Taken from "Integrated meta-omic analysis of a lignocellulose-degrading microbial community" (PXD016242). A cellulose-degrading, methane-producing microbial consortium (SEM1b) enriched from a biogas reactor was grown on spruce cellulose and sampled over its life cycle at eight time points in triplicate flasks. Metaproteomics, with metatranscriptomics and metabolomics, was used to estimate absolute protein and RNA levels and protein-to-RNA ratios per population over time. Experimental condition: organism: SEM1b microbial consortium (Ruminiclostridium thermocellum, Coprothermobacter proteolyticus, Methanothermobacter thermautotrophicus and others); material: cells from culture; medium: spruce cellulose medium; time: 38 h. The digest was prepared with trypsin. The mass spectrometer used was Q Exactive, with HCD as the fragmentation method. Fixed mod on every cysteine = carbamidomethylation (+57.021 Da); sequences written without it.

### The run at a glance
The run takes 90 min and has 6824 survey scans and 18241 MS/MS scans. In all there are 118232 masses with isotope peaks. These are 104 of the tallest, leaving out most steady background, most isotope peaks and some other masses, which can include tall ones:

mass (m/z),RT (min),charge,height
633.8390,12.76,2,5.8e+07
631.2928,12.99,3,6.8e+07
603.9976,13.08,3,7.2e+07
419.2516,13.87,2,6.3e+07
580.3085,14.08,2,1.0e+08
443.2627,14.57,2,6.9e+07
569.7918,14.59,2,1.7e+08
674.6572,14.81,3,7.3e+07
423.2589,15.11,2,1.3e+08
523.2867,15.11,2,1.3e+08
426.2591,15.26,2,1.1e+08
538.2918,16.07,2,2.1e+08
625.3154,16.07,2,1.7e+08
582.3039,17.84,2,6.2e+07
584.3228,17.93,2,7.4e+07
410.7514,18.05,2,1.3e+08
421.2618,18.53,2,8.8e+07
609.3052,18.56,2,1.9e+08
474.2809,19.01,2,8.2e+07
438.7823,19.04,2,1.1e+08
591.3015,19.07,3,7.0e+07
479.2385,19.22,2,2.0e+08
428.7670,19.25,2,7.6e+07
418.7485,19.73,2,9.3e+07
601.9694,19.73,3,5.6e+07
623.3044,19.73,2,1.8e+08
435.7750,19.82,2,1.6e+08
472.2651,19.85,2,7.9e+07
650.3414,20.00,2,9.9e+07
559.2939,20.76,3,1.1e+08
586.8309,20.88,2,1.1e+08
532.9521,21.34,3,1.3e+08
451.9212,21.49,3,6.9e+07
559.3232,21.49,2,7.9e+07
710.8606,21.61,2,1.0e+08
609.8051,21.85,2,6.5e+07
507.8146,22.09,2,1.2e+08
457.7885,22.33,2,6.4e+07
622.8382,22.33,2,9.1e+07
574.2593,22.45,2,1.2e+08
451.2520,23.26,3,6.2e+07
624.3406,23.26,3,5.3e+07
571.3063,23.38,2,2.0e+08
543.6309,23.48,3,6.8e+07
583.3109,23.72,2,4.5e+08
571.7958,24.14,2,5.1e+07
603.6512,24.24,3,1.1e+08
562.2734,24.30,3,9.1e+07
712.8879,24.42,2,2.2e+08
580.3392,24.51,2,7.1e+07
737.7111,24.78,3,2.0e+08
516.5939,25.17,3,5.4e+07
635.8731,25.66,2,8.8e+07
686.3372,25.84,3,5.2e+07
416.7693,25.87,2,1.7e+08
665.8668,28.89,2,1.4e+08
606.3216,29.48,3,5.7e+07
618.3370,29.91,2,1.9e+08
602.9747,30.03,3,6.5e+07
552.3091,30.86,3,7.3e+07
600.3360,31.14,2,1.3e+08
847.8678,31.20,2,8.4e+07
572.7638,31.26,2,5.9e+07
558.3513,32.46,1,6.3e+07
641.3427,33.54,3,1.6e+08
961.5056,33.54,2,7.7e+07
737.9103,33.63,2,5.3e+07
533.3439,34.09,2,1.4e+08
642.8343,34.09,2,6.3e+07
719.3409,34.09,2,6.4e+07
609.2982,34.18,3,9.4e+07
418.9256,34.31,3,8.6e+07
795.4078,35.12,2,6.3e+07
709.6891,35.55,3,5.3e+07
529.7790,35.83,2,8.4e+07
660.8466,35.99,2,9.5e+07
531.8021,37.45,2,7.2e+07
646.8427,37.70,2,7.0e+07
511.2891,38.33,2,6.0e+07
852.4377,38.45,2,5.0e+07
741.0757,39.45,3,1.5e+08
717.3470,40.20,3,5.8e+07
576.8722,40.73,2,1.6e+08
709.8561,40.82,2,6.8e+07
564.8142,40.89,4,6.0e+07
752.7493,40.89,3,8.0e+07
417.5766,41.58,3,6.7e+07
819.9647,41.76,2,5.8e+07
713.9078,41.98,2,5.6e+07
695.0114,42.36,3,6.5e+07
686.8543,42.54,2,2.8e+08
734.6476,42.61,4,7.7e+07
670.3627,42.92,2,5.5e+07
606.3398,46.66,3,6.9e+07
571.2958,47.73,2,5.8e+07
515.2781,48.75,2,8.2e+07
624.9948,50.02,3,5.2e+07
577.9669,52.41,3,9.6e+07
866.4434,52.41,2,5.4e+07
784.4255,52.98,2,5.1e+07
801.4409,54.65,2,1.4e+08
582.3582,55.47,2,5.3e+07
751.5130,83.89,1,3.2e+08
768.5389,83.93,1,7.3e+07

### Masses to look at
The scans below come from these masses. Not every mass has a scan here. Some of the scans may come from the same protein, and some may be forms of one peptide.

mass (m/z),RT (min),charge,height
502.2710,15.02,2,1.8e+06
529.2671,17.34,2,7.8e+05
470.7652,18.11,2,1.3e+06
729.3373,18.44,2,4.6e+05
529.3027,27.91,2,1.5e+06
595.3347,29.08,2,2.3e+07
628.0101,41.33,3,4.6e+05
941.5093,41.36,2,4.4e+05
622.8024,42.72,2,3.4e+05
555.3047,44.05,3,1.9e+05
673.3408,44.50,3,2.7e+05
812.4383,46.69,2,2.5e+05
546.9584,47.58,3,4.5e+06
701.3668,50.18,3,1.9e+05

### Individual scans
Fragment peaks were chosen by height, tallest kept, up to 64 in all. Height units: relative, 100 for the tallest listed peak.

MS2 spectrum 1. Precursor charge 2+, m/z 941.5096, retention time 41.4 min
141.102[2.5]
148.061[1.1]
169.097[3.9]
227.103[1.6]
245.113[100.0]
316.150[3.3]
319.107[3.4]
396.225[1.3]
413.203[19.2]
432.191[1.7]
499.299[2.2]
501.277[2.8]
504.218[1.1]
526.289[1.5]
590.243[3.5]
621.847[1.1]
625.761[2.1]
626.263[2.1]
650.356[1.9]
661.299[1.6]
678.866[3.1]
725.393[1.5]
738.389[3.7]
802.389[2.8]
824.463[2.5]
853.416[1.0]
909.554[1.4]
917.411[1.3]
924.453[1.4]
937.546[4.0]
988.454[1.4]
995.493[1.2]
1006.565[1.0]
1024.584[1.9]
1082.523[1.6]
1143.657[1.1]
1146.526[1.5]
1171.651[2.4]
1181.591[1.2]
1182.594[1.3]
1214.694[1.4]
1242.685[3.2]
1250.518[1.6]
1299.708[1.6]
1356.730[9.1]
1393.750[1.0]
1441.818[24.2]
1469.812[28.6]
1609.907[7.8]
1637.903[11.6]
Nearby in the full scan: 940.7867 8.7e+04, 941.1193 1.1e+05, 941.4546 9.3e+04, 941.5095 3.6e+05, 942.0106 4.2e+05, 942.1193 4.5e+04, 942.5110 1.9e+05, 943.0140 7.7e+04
What it could be: {"LTQRPEVISFAGGLPAPE": 0.99}
Source protein: 2-aminoadipate transaminase (SAMN05660923_02478, A0A1H3CEZ7, Tepidimicrobium xylanilyticum)
Assignments: y(1) at 148.061, y(2) at 245.113, y(3) at 316.150, y(4) at 413.203, y(5) at 526.289, b(4) at 499.299, b(6) at 725.393, b(7) at 824.463, b(8) at 937.546, b(9) at 1024.584, b(10) at 1171.651, b(11) at 1242.685, b(11)²⁺ at 621.847, b(12) at 1299.708, b(12)²⁺ at 650.356, b(13) at 1356.730, b(13)²⁺ at 678.866, b(14) at 1469.812, b(16) at 1637.903, y(2)-H2O at 227.103, b(9)-H2O at 1006.565, a(8) at 909.554, a(10) at 1143.657, a(11) at 1214.694, a(14) at 1441.818, a(16) at 1609.907, int PA-CO at 141.102, int PA at 169.097

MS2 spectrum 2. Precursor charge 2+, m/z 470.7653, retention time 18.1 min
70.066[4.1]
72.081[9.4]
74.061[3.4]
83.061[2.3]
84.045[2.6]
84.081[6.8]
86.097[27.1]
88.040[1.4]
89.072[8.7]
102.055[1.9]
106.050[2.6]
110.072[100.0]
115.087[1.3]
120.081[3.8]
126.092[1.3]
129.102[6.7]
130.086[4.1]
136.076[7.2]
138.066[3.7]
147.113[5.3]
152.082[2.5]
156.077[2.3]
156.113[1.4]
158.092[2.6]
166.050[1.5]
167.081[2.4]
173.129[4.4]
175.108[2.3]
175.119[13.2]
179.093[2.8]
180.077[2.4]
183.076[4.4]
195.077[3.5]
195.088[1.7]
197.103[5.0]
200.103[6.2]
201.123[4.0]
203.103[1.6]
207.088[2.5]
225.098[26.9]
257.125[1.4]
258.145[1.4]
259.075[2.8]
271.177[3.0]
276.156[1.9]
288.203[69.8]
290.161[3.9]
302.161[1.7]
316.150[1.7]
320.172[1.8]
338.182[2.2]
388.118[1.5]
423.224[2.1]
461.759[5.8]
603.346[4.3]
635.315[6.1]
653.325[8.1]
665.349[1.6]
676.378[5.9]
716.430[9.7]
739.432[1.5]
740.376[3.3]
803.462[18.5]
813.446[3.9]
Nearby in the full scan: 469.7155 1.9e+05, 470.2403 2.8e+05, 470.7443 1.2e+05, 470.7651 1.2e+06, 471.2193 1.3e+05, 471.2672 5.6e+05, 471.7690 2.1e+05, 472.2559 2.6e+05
What it could be: {"HSLSLDIR": 0.99}
Source protein: Succinyl-diaminopimelate desuccinylase (COPRO5265_1515, B5Y693, Coprothermobacter proteolyticus)
Assignments: y(1) at 175.119, y(2) at 288.203, y(5) at 603.346, y(6) at 716.430, y(7) at 803.462, b(2) at 225.098, b(3) at 338.182, b(6) at 653.325, y(1)-NH3 at 158.092, y(2)-NH3 at 271.177, b(2)-H2O at 207.088, b(3)-H2O at 320.172, b(6)-H2O at 635.315, a(2) at 197.103, prec-H2O²⁺ at 461.759, int SL-CO at 173.129, int SL at 201.123, int SLD at 316.150, immonium L/I at 86.097, immonium D at 88.040, immonium H at 110.072

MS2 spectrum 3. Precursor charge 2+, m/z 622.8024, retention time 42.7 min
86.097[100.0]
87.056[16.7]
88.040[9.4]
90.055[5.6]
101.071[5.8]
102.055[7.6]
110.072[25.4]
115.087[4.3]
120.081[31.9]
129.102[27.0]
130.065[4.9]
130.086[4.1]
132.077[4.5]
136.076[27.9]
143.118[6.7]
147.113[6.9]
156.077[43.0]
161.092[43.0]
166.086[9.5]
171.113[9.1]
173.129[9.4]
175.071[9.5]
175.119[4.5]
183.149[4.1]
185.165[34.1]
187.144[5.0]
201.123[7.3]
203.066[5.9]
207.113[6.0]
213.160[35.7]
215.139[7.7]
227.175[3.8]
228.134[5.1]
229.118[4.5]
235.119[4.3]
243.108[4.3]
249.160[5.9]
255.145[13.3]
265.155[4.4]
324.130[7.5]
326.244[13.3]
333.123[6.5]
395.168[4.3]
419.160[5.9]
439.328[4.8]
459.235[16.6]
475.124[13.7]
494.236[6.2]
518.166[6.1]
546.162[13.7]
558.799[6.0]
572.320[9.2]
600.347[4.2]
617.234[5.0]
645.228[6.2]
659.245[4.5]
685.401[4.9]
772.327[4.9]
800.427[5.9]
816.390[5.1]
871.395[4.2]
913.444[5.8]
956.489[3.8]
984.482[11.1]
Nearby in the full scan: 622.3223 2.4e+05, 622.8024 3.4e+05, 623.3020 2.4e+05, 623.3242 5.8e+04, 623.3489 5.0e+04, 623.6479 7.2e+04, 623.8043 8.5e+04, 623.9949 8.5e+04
What it could be: {"DSNQDLLGFVH": 0.99}
Source protein: Glycosyltransferase 36 (Cthe_0275, A3DC35, Acetivibrio thermocellus)
Assignments: y(1) at 156.077, y(2) at 255.145, y(4) at 459.235, y(5) at 572.320, y(6) at 685.401, y(7) at 800.427, b(2) at 203.066, a(1) at 88.040, a(2) at 175.071, immonium L/I at 86.097, immonium N at 87.056, immonium Q at 101.071, immonium H at 110.072, immonium F at 120.081

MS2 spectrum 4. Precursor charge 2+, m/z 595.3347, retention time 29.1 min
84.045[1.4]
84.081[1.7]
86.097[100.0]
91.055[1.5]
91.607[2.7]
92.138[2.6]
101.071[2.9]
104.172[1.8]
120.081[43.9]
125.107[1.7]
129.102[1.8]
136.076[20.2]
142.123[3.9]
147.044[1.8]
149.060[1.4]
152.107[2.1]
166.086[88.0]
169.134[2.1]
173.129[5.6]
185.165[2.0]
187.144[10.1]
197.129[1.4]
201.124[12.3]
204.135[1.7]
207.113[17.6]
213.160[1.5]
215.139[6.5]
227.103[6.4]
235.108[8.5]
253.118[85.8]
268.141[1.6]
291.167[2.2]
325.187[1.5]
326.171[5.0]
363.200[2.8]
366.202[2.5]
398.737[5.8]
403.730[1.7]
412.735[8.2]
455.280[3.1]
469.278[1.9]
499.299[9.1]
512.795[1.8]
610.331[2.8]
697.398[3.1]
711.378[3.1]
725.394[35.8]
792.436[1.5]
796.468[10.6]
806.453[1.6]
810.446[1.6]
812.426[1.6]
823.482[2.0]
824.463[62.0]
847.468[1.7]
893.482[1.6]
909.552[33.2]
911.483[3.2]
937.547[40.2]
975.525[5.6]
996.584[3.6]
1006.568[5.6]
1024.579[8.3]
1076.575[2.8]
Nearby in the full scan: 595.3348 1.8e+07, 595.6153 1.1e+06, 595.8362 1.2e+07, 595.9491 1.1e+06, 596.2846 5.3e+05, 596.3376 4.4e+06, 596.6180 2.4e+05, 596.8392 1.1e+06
Compared with scan 1, this peptide measures about 692.35 Da lighter. The peaks in common include that scan's b(4), b(6), b(7), b(8) and b(9).
What it could be: {"LTQRPEVISF": 0.99}
Source protein: 2-aminoadipate transaminase (SAMN05660923_02478, A0A1H3CEZ7, Tepidimicrobium xylanilyticum)
Assignments: y(1) at 166.086, y(2) at 253.118, y(3) at 366.202, y(7) at 847.468, y(8) at 975.525, y(9) at 1076.575, b(2) at 215.139, b(4) at 499.299, b(6) at 725.394, b(6)²⁺ at 363.200, b(7) at 824.463, b(7)²⁺ at 412.735, b(8) at 937.547, b(8)²⁺ at 469.278, b(9) at 1024.579, b(9)²⁺ at 512.795, y(2)-H2O at 235.108, b(2)-H2O at 197.129, b(3)-H2O at 325.187, b(3)-NH3 at 326.171, b(7)-H2O at 806.453, b(7)-H2O²⁺ at 403.730, b(9)-H2O at 1006.568, a(2) at 187.144, a(6) at 697.398, a(7) at 796.468, a(8) at 909.552, a(9) at 996.584, int IS-CO at 173.129, int VI-CO at 185.165, int IS at 201.124, int VI at 213.160, int PE at 227.103, immonium E-H2O at 84.045, immonium L/I at 86.097, immonium Q at 101.071, immonium F at 120.081

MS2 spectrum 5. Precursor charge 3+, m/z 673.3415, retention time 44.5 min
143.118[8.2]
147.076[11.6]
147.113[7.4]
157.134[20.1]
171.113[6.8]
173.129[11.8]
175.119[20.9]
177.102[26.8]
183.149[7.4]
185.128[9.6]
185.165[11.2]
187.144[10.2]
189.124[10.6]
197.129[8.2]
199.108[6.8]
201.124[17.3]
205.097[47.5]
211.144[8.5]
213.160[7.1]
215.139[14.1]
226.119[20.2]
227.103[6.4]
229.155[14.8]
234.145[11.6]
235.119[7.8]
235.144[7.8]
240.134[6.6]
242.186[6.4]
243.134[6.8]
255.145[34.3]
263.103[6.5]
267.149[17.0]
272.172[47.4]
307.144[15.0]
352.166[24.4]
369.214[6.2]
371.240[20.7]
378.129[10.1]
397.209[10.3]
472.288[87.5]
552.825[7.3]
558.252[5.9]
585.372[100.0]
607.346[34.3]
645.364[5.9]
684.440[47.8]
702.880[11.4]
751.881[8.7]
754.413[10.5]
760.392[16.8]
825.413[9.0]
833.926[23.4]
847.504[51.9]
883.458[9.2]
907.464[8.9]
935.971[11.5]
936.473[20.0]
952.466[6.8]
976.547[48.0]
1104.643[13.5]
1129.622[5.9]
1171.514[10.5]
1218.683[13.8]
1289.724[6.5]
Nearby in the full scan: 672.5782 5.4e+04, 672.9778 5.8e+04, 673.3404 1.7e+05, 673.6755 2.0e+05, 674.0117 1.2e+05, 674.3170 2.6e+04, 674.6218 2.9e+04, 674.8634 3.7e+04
What it could be: {"FGFFDDANKEYVITVPR": 0.99}
Source protein: Glycosyltransferase 36 (Cthe_0275, A3DC35, Acetivibrio thermocellus)
Assignments: y(1) at 175.119, y(2) at 272.172, y(3) at 371.240, y(4) at 472.288, y(5) at 585.372, y(6) at 684.440, y(7) at 847.504, y(8) at 976.547, y(9) at 1104.643, y(9)²⁺ at 552.825, y(10) at 1218.683, y(11) at 1289.724, y(11)²⁺ at 645.364, y(12)²⁺ at 702.880, y(13)²⁺ at 760.392, y(14)²⁺ at 833.926, y(15)²⁺ at 907.464, y(16)²⁺ at 935.971, b(2) at 205.097, b(3) at 352.166, b(10) at 1171.514, y(2)-NH3 at 255.145, y(13)-NH3²⁺ at 751.881, y(14)-NH3²⁺ at 825.413, a(2) at 177.102, int TV-CO at 173.129, int VI-CO at 185.165, int IT-CO at 187.144, int VP at 197.129, int TV at 201.124, int VI at 213.160, int IT at 215.139, int FD at 263.103, int FDD at 378.129, y(16)²⁺+i at 936.473

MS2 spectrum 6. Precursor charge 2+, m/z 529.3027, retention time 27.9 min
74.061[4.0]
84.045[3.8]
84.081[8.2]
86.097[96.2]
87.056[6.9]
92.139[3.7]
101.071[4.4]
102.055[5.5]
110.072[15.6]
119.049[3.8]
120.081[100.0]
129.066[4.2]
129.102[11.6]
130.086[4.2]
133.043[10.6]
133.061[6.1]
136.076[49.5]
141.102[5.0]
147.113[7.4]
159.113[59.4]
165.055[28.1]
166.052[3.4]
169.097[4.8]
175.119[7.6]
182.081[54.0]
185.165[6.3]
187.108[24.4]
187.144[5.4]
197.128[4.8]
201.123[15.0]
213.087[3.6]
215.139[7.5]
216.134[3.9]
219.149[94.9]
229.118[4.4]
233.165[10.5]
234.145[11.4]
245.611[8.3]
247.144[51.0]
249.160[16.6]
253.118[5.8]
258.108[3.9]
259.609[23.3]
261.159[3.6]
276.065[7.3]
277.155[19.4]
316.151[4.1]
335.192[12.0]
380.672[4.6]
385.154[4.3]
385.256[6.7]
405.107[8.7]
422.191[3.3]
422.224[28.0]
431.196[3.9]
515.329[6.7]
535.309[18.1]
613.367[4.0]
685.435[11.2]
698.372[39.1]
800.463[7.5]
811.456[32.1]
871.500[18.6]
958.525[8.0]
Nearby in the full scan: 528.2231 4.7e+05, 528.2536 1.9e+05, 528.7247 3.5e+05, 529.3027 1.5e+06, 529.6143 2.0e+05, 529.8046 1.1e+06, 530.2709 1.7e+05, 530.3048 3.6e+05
What it could be: {"VFIYISTSK": 0.99}
Source protein: Putative aminotransferase (Cst_c13010, L7VNF2, Thermoclostridium stercorarium)
Assignments: y(1) at 147.113, y(2) at 234.145, y(3) at 335.192, y(4) at 422.224, y(5) at 535.309, y(6) at 698.372, y(7) at 811.456, y(8) at 958.525, b(2) at 247.144, y(1)-H2O at 129.102, y(1)-NH3 at 130.086, y(2)-H2O at 216.134, a(2) at 219.149, int IS at 201.123, int FI-CO at 233.165, int IY-CO at 249.160, int FI at 261.159, int IY at 277.155, immonium T at 74.061, immonium K-NH3 at 84.081, immonium L/I at 86.097, immonium F at 120.081, immonium Y at 136.076

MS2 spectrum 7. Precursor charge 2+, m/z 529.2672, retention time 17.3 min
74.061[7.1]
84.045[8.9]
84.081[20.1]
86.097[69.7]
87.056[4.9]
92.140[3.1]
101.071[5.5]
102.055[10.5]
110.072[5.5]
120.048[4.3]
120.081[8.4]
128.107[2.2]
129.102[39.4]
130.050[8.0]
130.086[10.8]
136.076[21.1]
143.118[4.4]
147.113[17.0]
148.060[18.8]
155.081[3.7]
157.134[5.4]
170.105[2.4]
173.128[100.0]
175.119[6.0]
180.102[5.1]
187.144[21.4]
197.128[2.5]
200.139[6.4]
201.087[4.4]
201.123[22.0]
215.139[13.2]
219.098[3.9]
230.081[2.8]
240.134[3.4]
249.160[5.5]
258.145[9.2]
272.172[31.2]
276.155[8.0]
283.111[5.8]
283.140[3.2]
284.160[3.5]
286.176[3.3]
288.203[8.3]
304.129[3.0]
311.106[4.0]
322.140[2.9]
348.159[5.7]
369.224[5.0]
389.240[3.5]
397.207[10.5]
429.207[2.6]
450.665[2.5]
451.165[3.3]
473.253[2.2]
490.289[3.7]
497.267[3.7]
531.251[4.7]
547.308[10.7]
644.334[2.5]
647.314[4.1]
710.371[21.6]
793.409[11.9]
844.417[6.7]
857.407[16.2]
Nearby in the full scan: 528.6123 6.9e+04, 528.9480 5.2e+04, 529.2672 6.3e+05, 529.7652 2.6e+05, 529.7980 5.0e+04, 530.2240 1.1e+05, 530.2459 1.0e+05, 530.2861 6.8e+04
What it could be: {"SLM[+15.9949]YGTIEK": 0.99}
Source protein: Putative aminotransferase (Cst_c13010, L7VNF2, Thermoclostridium stercorarium)
Assignments: y(1) at 147.113, y(2) at 276.155, y(3) at 389.240, y(4) at 490.289, y(5) at 547.308, y(6) at 710.371, y(7) at 857.407, y(7)²⁺ at 429.207, b(2) at 201.123, b(3) at 348.159, y(1)-H2O at 129.102, y(1)-NH3 at 130.086, y(2)-H2O at 258.145, y(7)-CH4SO at 793.409, y(7)-CH4SO²⁺ at 397.207, b(3)-CH4SO at 284.160, a(2) at 173.128, prec-CH4SO²⁺ at 497.267, int TI-CO at 187.144, int TI-H2O at 197.128, int TI at 215.139, int M[+15.9949]Y-CO at 283.111, int YGT-H2O at 304.129, int M[+15.9949]Y at 311.106, int YGT at 322.140, immonium T at 74.061, immonium E-H2O at 84.045, immonium K-NH3 at 84.081, immonium L/I at 86.097, immonium E at 102.055, immonium Y at 136.076

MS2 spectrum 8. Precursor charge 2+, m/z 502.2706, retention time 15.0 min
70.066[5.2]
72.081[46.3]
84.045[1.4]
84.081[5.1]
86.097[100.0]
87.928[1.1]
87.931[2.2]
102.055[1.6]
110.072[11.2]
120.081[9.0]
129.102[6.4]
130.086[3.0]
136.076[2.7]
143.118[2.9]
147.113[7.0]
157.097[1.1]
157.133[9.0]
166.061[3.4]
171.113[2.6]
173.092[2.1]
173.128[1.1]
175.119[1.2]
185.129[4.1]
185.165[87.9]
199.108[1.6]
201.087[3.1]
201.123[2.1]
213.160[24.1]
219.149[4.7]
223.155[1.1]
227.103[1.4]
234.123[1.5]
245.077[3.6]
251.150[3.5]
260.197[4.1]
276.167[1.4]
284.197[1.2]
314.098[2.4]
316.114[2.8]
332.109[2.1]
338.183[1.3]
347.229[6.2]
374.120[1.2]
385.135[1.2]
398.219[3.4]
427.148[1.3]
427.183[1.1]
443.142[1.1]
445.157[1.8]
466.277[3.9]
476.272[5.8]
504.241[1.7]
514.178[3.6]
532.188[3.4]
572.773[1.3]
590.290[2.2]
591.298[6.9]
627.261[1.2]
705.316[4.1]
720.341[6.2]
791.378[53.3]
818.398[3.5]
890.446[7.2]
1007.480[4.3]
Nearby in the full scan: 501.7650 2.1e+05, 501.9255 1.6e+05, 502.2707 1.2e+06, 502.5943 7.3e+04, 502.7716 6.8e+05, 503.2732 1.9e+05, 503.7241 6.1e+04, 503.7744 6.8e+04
What it could be: {"LVAEDESIK": 0.99}
Source protein: Putative aminotransferase (Cst_c13010, L7VNF2, Thermoclostridium stercorarium)
Assignments: y(1) at 147.113, y(2) at 260.197, y(3) at 347.229, y(4) at 476.272, y(5) at 591.298, y(6) at 720.341, y(7) at 791.378, y(8) at 890.446, b(2) at 213.160, b(3) at 284.197, y(1)-H2O at 129.102, y(1)-NH3 at 130.086, a(2) at 185.165, int VA-CO at 143.118, int VA at 171.113, int AE-CO at 173.092, int SI-CO at 173.128, int AE at 201.087, int SI at 201.123, int ED at 245.077, int DES-H2O at 314.098, int AED at 316.114, int DES at 332.109, int EDE at 374.120, int AEDE at 445.157, immonium V at 72.081, immonium E-H2O at 84.045, immonium K-NH3 at 84.081, immonium L/I at 86.097, immonium E at 102.055

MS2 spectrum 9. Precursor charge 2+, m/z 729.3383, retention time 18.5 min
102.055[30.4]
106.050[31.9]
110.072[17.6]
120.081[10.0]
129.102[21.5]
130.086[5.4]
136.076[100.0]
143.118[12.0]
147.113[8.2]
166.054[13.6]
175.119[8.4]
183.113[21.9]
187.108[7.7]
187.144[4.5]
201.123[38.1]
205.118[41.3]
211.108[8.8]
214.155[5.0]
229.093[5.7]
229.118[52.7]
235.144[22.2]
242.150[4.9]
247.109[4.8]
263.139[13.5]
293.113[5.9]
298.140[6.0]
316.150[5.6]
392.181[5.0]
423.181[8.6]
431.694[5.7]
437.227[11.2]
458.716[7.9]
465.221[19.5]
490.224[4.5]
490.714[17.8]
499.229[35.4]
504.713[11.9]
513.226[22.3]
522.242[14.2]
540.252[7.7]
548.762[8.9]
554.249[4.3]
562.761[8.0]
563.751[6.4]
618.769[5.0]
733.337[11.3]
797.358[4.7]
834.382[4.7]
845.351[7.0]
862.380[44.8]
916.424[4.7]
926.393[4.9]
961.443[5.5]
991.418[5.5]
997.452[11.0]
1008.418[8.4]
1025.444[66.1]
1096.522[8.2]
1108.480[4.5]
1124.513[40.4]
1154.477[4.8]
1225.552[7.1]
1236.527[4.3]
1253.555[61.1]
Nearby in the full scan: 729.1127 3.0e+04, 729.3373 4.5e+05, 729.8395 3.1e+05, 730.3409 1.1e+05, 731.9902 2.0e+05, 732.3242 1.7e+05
What it could be: {"GGNVHGPNEYVEVS": 0.99}
Source protein: Succinyl-diaminopimelate desuccinylase (COPRO5265_1515, B5Y693, Coprothermobacter proteolyticus)
Assignments: y(1) at 106.050, y(2) at 205.118, b(3) at 229.093, b(5) at 465.221, b(6) at 522.242, b(8) at 733.337, b(9) at 862.380, b(9)²⁺ at 431.694, b(10) at 1025.444, b(10)²⁺ at 513.226, b(11) at 1124.513, b(11)²⁺ at 562.761, b(12) at 1253.555, y(2)-H2O at 187.108, y(3)-H2O at 316.150, b(9)-NH3 at 845.351, b(9)-NH3²⁺ at 423.181, b(10)-NH3 at 1008.418, b(10)-NH3²⁺ at 504.713, b(11)-NH3²⁺ at 554.249, b(12)-NH3 at 1236.527, b(12)-NH3²⁺ at 618.769, a(5) at 437.227, a(9) at 834.382, a(10) at 997.452, a(11) at 1096.522, a(12) at 1225.552, int VE-CO at 201.123, int VE-H2O at 211.108, int VE at 229.118, int YV-CO at 235.144, int YV at 263.139, int EY at 293.113, int EYV at 392.181, immonium E at 102.055, immonium H at 110.072, immonium Y at 136.076

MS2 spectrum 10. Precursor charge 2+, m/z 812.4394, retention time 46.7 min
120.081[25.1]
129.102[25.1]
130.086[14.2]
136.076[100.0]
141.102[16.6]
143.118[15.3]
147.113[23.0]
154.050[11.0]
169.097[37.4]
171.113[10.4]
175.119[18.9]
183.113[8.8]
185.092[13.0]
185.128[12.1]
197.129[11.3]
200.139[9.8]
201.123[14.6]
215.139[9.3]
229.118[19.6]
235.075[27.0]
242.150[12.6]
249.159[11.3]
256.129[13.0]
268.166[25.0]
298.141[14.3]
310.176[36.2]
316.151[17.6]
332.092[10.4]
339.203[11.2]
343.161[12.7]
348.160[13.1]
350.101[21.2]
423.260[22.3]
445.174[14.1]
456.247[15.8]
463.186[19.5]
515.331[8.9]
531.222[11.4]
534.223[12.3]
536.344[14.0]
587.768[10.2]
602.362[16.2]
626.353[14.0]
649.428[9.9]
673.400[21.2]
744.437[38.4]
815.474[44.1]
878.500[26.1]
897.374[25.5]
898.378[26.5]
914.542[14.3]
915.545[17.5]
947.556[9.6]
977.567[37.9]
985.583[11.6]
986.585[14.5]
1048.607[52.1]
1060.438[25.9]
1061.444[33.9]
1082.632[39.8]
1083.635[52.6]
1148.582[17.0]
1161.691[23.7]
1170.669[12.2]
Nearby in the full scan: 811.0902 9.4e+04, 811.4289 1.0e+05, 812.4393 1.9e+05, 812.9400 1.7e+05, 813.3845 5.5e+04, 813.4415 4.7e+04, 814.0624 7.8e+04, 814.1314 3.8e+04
What it could be: {"IDSM[+15.9949]LAVNDLLIYK": 0.99}
Source protein: Prolow-density lipoprotein receptor-related protein 1-like beta-propeller domain-containing protein (Cthe_2422, A3DI45, Acetivibrio thermocellus)
Assignments: y(1) at 147.113, y(2) at 310.176, y(3) at 423.260, y(4) at 536.344, y(5) at 649.428, y(7) at 878.500, y(8) at 977.567, y(9) at 1048.607, y(10) at 1161.691, b(2) at 229.118, b(3) at 316.151, b(4) at 463.186, y(1)-H2O at 129.102, y(1)-NH3 at 130.086, b(3)-H2O at 298.141, b(4)-H2O at 445.174, a(2) at 201.123, int DSM[+15.9949]-H2O at 332.092, int NDL at 343.161, int SM[+15.9949]L at 348.160, int DSM[+15.9949] at 350.101, int NDLL at 456.247, immonium Y at 136.076

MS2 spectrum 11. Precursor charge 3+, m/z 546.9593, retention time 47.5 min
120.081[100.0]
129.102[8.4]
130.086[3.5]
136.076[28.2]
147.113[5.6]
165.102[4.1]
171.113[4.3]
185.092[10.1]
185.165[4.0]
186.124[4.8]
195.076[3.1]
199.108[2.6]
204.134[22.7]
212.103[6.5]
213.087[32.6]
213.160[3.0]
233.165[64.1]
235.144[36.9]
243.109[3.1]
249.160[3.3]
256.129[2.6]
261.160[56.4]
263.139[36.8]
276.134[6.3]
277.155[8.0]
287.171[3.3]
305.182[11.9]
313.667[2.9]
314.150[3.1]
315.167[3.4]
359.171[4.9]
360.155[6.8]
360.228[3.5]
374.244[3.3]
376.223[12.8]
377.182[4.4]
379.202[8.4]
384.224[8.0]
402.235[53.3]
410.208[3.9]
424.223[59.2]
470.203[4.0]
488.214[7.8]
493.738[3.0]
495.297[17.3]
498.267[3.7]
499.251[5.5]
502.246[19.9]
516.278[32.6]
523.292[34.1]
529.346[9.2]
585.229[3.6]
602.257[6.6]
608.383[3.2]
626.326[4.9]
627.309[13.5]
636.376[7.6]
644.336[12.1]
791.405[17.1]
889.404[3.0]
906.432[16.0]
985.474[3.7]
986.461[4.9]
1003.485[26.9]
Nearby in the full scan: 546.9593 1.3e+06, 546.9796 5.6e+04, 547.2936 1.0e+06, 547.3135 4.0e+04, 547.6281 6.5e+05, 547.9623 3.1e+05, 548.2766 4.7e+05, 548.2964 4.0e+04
What it could be: unknown

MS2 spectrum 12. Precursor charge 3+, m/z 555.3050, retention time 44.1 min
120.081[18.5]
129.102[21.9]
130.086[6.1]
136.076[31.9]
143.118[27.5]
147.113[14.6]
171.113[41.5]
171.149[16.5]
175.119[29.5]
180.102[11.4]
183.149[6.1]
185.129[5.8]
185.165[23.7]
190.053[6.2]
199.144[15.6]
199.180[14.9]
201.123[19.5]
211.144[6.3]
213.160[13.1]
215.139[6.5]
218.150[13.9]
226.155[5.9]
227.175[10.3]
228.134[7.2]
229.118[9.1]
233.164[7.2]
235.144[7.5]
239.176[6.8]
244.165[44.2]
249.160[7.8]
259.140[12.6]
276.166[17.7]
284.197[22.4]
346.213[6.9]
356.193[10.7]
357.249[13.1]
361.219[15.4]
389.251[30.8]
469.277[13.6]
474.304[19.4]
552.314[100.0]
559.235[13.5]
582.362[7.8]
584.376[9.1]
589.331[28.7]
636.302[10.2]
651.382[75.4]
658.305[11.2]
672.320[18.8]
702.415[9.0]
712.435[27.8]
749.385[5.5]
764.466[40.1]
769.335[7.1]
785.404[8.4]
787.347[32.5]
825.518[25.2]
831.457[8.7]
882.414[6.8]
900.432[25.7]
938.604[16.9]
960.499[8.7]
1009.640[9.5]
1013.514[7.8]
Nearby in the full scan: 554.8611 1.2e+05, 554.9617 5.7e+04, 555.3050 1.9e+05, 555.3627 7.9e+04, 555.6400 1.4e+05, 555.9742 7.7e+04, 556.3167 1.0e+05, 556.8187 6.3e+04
What it could be: {"DLKEGDEILVYITR": 0.99}
Source protein: 4-hydroxy-3-methylbut-2-enyl diphosphate reductase (ispH, L7VNY7, Thermoclostridium stercorarium)
Assignments: y(1) at 175.119, y(2) at 276.166, y(3) at 389.251, y(4) at 552.314, y(5) at 651.382, y(6) at 764.466, b(2) at 229.118, b(6) at 658.305, b(7) at 787.347, b(8) at 900.432, b(9) at 1013.514, y(2)-NH3 at 259.140, b(7)-H2O at 769.335, b(8)-H2O at 882.414, a(2) at 201.123, int LV-CO at 185.165, int IL-CO at 199.180, int LV at 213.160, int IT at 215.139, int IL at 227.175, immonium Y at 136.076
Probable co-eluting peptide: VALLQNLLPK/2 at m/z 554.86, with y(1) at 147.113, b(2) at 171.113, y(2) at 244.165, b(3) at 284.197, y(3) at 357.249, y(5) at 584.376, y(6) at 712.435, y(7) at 825.518, y(8) at 938.604, y(9) at 1009.640

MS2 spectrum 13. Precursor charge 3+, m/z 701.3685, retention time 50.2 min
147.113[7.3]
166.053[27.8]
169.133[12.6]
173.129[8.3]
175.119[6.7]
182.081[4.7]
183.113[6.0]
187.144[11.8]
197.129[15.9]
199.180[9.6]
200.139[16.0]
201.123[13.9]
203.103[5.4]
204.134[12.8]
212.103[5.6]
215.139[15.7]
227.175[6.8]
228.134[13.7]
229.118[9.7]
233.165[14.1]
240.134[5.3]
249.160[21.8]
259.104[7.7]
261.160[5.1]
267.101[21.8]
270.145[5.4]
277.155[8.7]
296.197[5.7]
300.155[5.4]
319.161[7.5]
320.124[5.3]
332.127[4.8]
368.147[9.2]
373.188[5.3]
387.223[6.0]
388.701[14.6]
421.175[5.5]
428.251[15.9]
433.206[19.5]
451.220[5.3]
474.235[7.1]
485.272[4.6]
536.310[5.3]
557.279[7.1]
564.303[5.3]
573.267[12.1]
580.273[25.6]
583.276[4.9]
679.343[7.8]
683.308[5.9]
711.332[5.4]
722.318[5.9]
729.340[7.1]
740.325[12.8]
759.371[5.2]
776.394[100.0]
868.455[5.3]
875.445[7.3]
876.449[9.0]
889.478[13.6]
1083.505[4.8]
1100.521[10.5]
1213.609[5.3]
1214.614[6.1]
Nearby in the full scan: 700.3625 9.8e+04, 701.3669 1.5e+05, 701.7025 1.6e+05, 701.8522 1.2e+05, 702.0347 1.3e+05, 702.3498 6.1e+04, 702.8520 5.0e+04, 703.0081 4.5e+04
What it could be: {"ITVDGNEISGNILPVFNDGK": 0.99}
Source protein: Glycosyltransferase 36 (Cthe_0275, A3DC35, Acetivibrio thermocellus)
Assignments: y(1) at 147.113, y(2) at 204.134, y(3) at 319.161, y(4) at 433.206, y(5) at 580.273, y(6) at 679.343, y(7) at 776.394, y(7)²⁺ at 388.701, y(8) at 889.478, b(2) at 215.139, b(7) at 729.340, b(11) at 1100.521, b(12) at 1213.609, y(7)-NH3 at 759.371, b(2)-H2O at 197.129, b(3)-H2O at 296.197, b(6)-NH3 at 583.276, b(7)-H2O at 711.332, b(11)-NH3 at 1083.505, a(2) at 187.144, int TV-CO at 173.129, int TV-H2O at 183.113, int IL-CO at 199.180, int NI-CO at 200.139, int TV at 201.123, int IL at 227.175, int NI at 228.134, int SGN at 259.104, int PVFND at 573.267, b(12)+i at 1214.614

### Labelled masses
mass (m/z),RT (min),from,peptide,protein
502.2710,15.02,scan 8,LVAEDESIK,Putative aminotransferase (L7VNF2)
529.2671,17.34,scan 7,SLM[+15.9949]YGTIEK,Putative aminotransferase (L7VNF2)
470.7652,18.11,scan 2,HSLSLDIR,Succinyl-diaminopimelate desuccinylase (B5Y693)
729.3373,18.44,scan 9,GGNVHGPNEYVEVS,Succinyl-diaminopimelate desuccinylase (B5Y693)
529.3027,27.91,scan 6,VFIYISTSK,Putative aminotransferase (L7VNF2)
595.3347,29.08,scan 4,LTQRPEVISF,2-aminoadipate transaminase (A0A1H3CEZ7)
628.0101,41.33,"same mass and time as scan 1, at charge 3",LTQRPEVISFAGGLPAPE,2-aminoadipate transaminase (A0A1H3CEZ7)
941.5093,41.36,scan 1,LTQRPEVISFAGGLPAPE,2-aminoadipate transaminase (A0A1H3CEZ7)
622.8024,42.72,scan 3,DSNQDLLGFVH,Glycosyltransferase 36 (A3DC35)
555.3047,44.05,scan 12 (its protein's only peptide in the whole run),DLKEGDEILVYITR,ispH (rests on one peptide)
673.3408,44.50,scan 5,FGFFDDANKEYVITVPR,Glycosyltransferase 36 (A3DC35)
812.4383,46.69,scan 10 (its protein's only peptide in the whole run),IDSM[+15.9949]LAVNDLLIYK,Prolow-density lipoprotein receptor-related protein 1-like beta-propeller domain-containing protein (A3DI45) (rests on one peptide)
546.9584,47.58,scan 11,not assigned,-
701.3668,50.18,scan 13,ITVDGNEISGNILPVFNDGK,Glycosyltransferase 36 (A3DC35)

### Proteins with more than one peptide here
- Scans 1 and 4: 2 peptides of 2-aminoadipate transaminase (SAMN05660923_02478, A0A1H3CEZ7, Tepidimicrobium xylanilyticum). These scans cover residues 23-40 of its 394 residues.
- Scans 2 and 9: 2 peptides of Succinyl-diaminopimelate desuccinylase (COPRO5265_1515, B5Y693, Coprothermobacter proteolyticus). These scans cover residues 314-321 and 409-422 of its 441 residues.
- Scans 3, 5 and 13: 3 peptides of Glycosyltransferase 36 (Cthe_0275, A3DC35, Acetivibrio thermocellus). These scans cover residues 3-19, 361-371 and 783-802 of its 811 residues.
- Scans 6, 7 and 8: 3 peptides of Putative aminotransferase (Cst_c13010, L7VNF2, Thermoclostridium stercorarium). These scans cover residues 110-118, 177-185 and 254-262 of its 449 residues.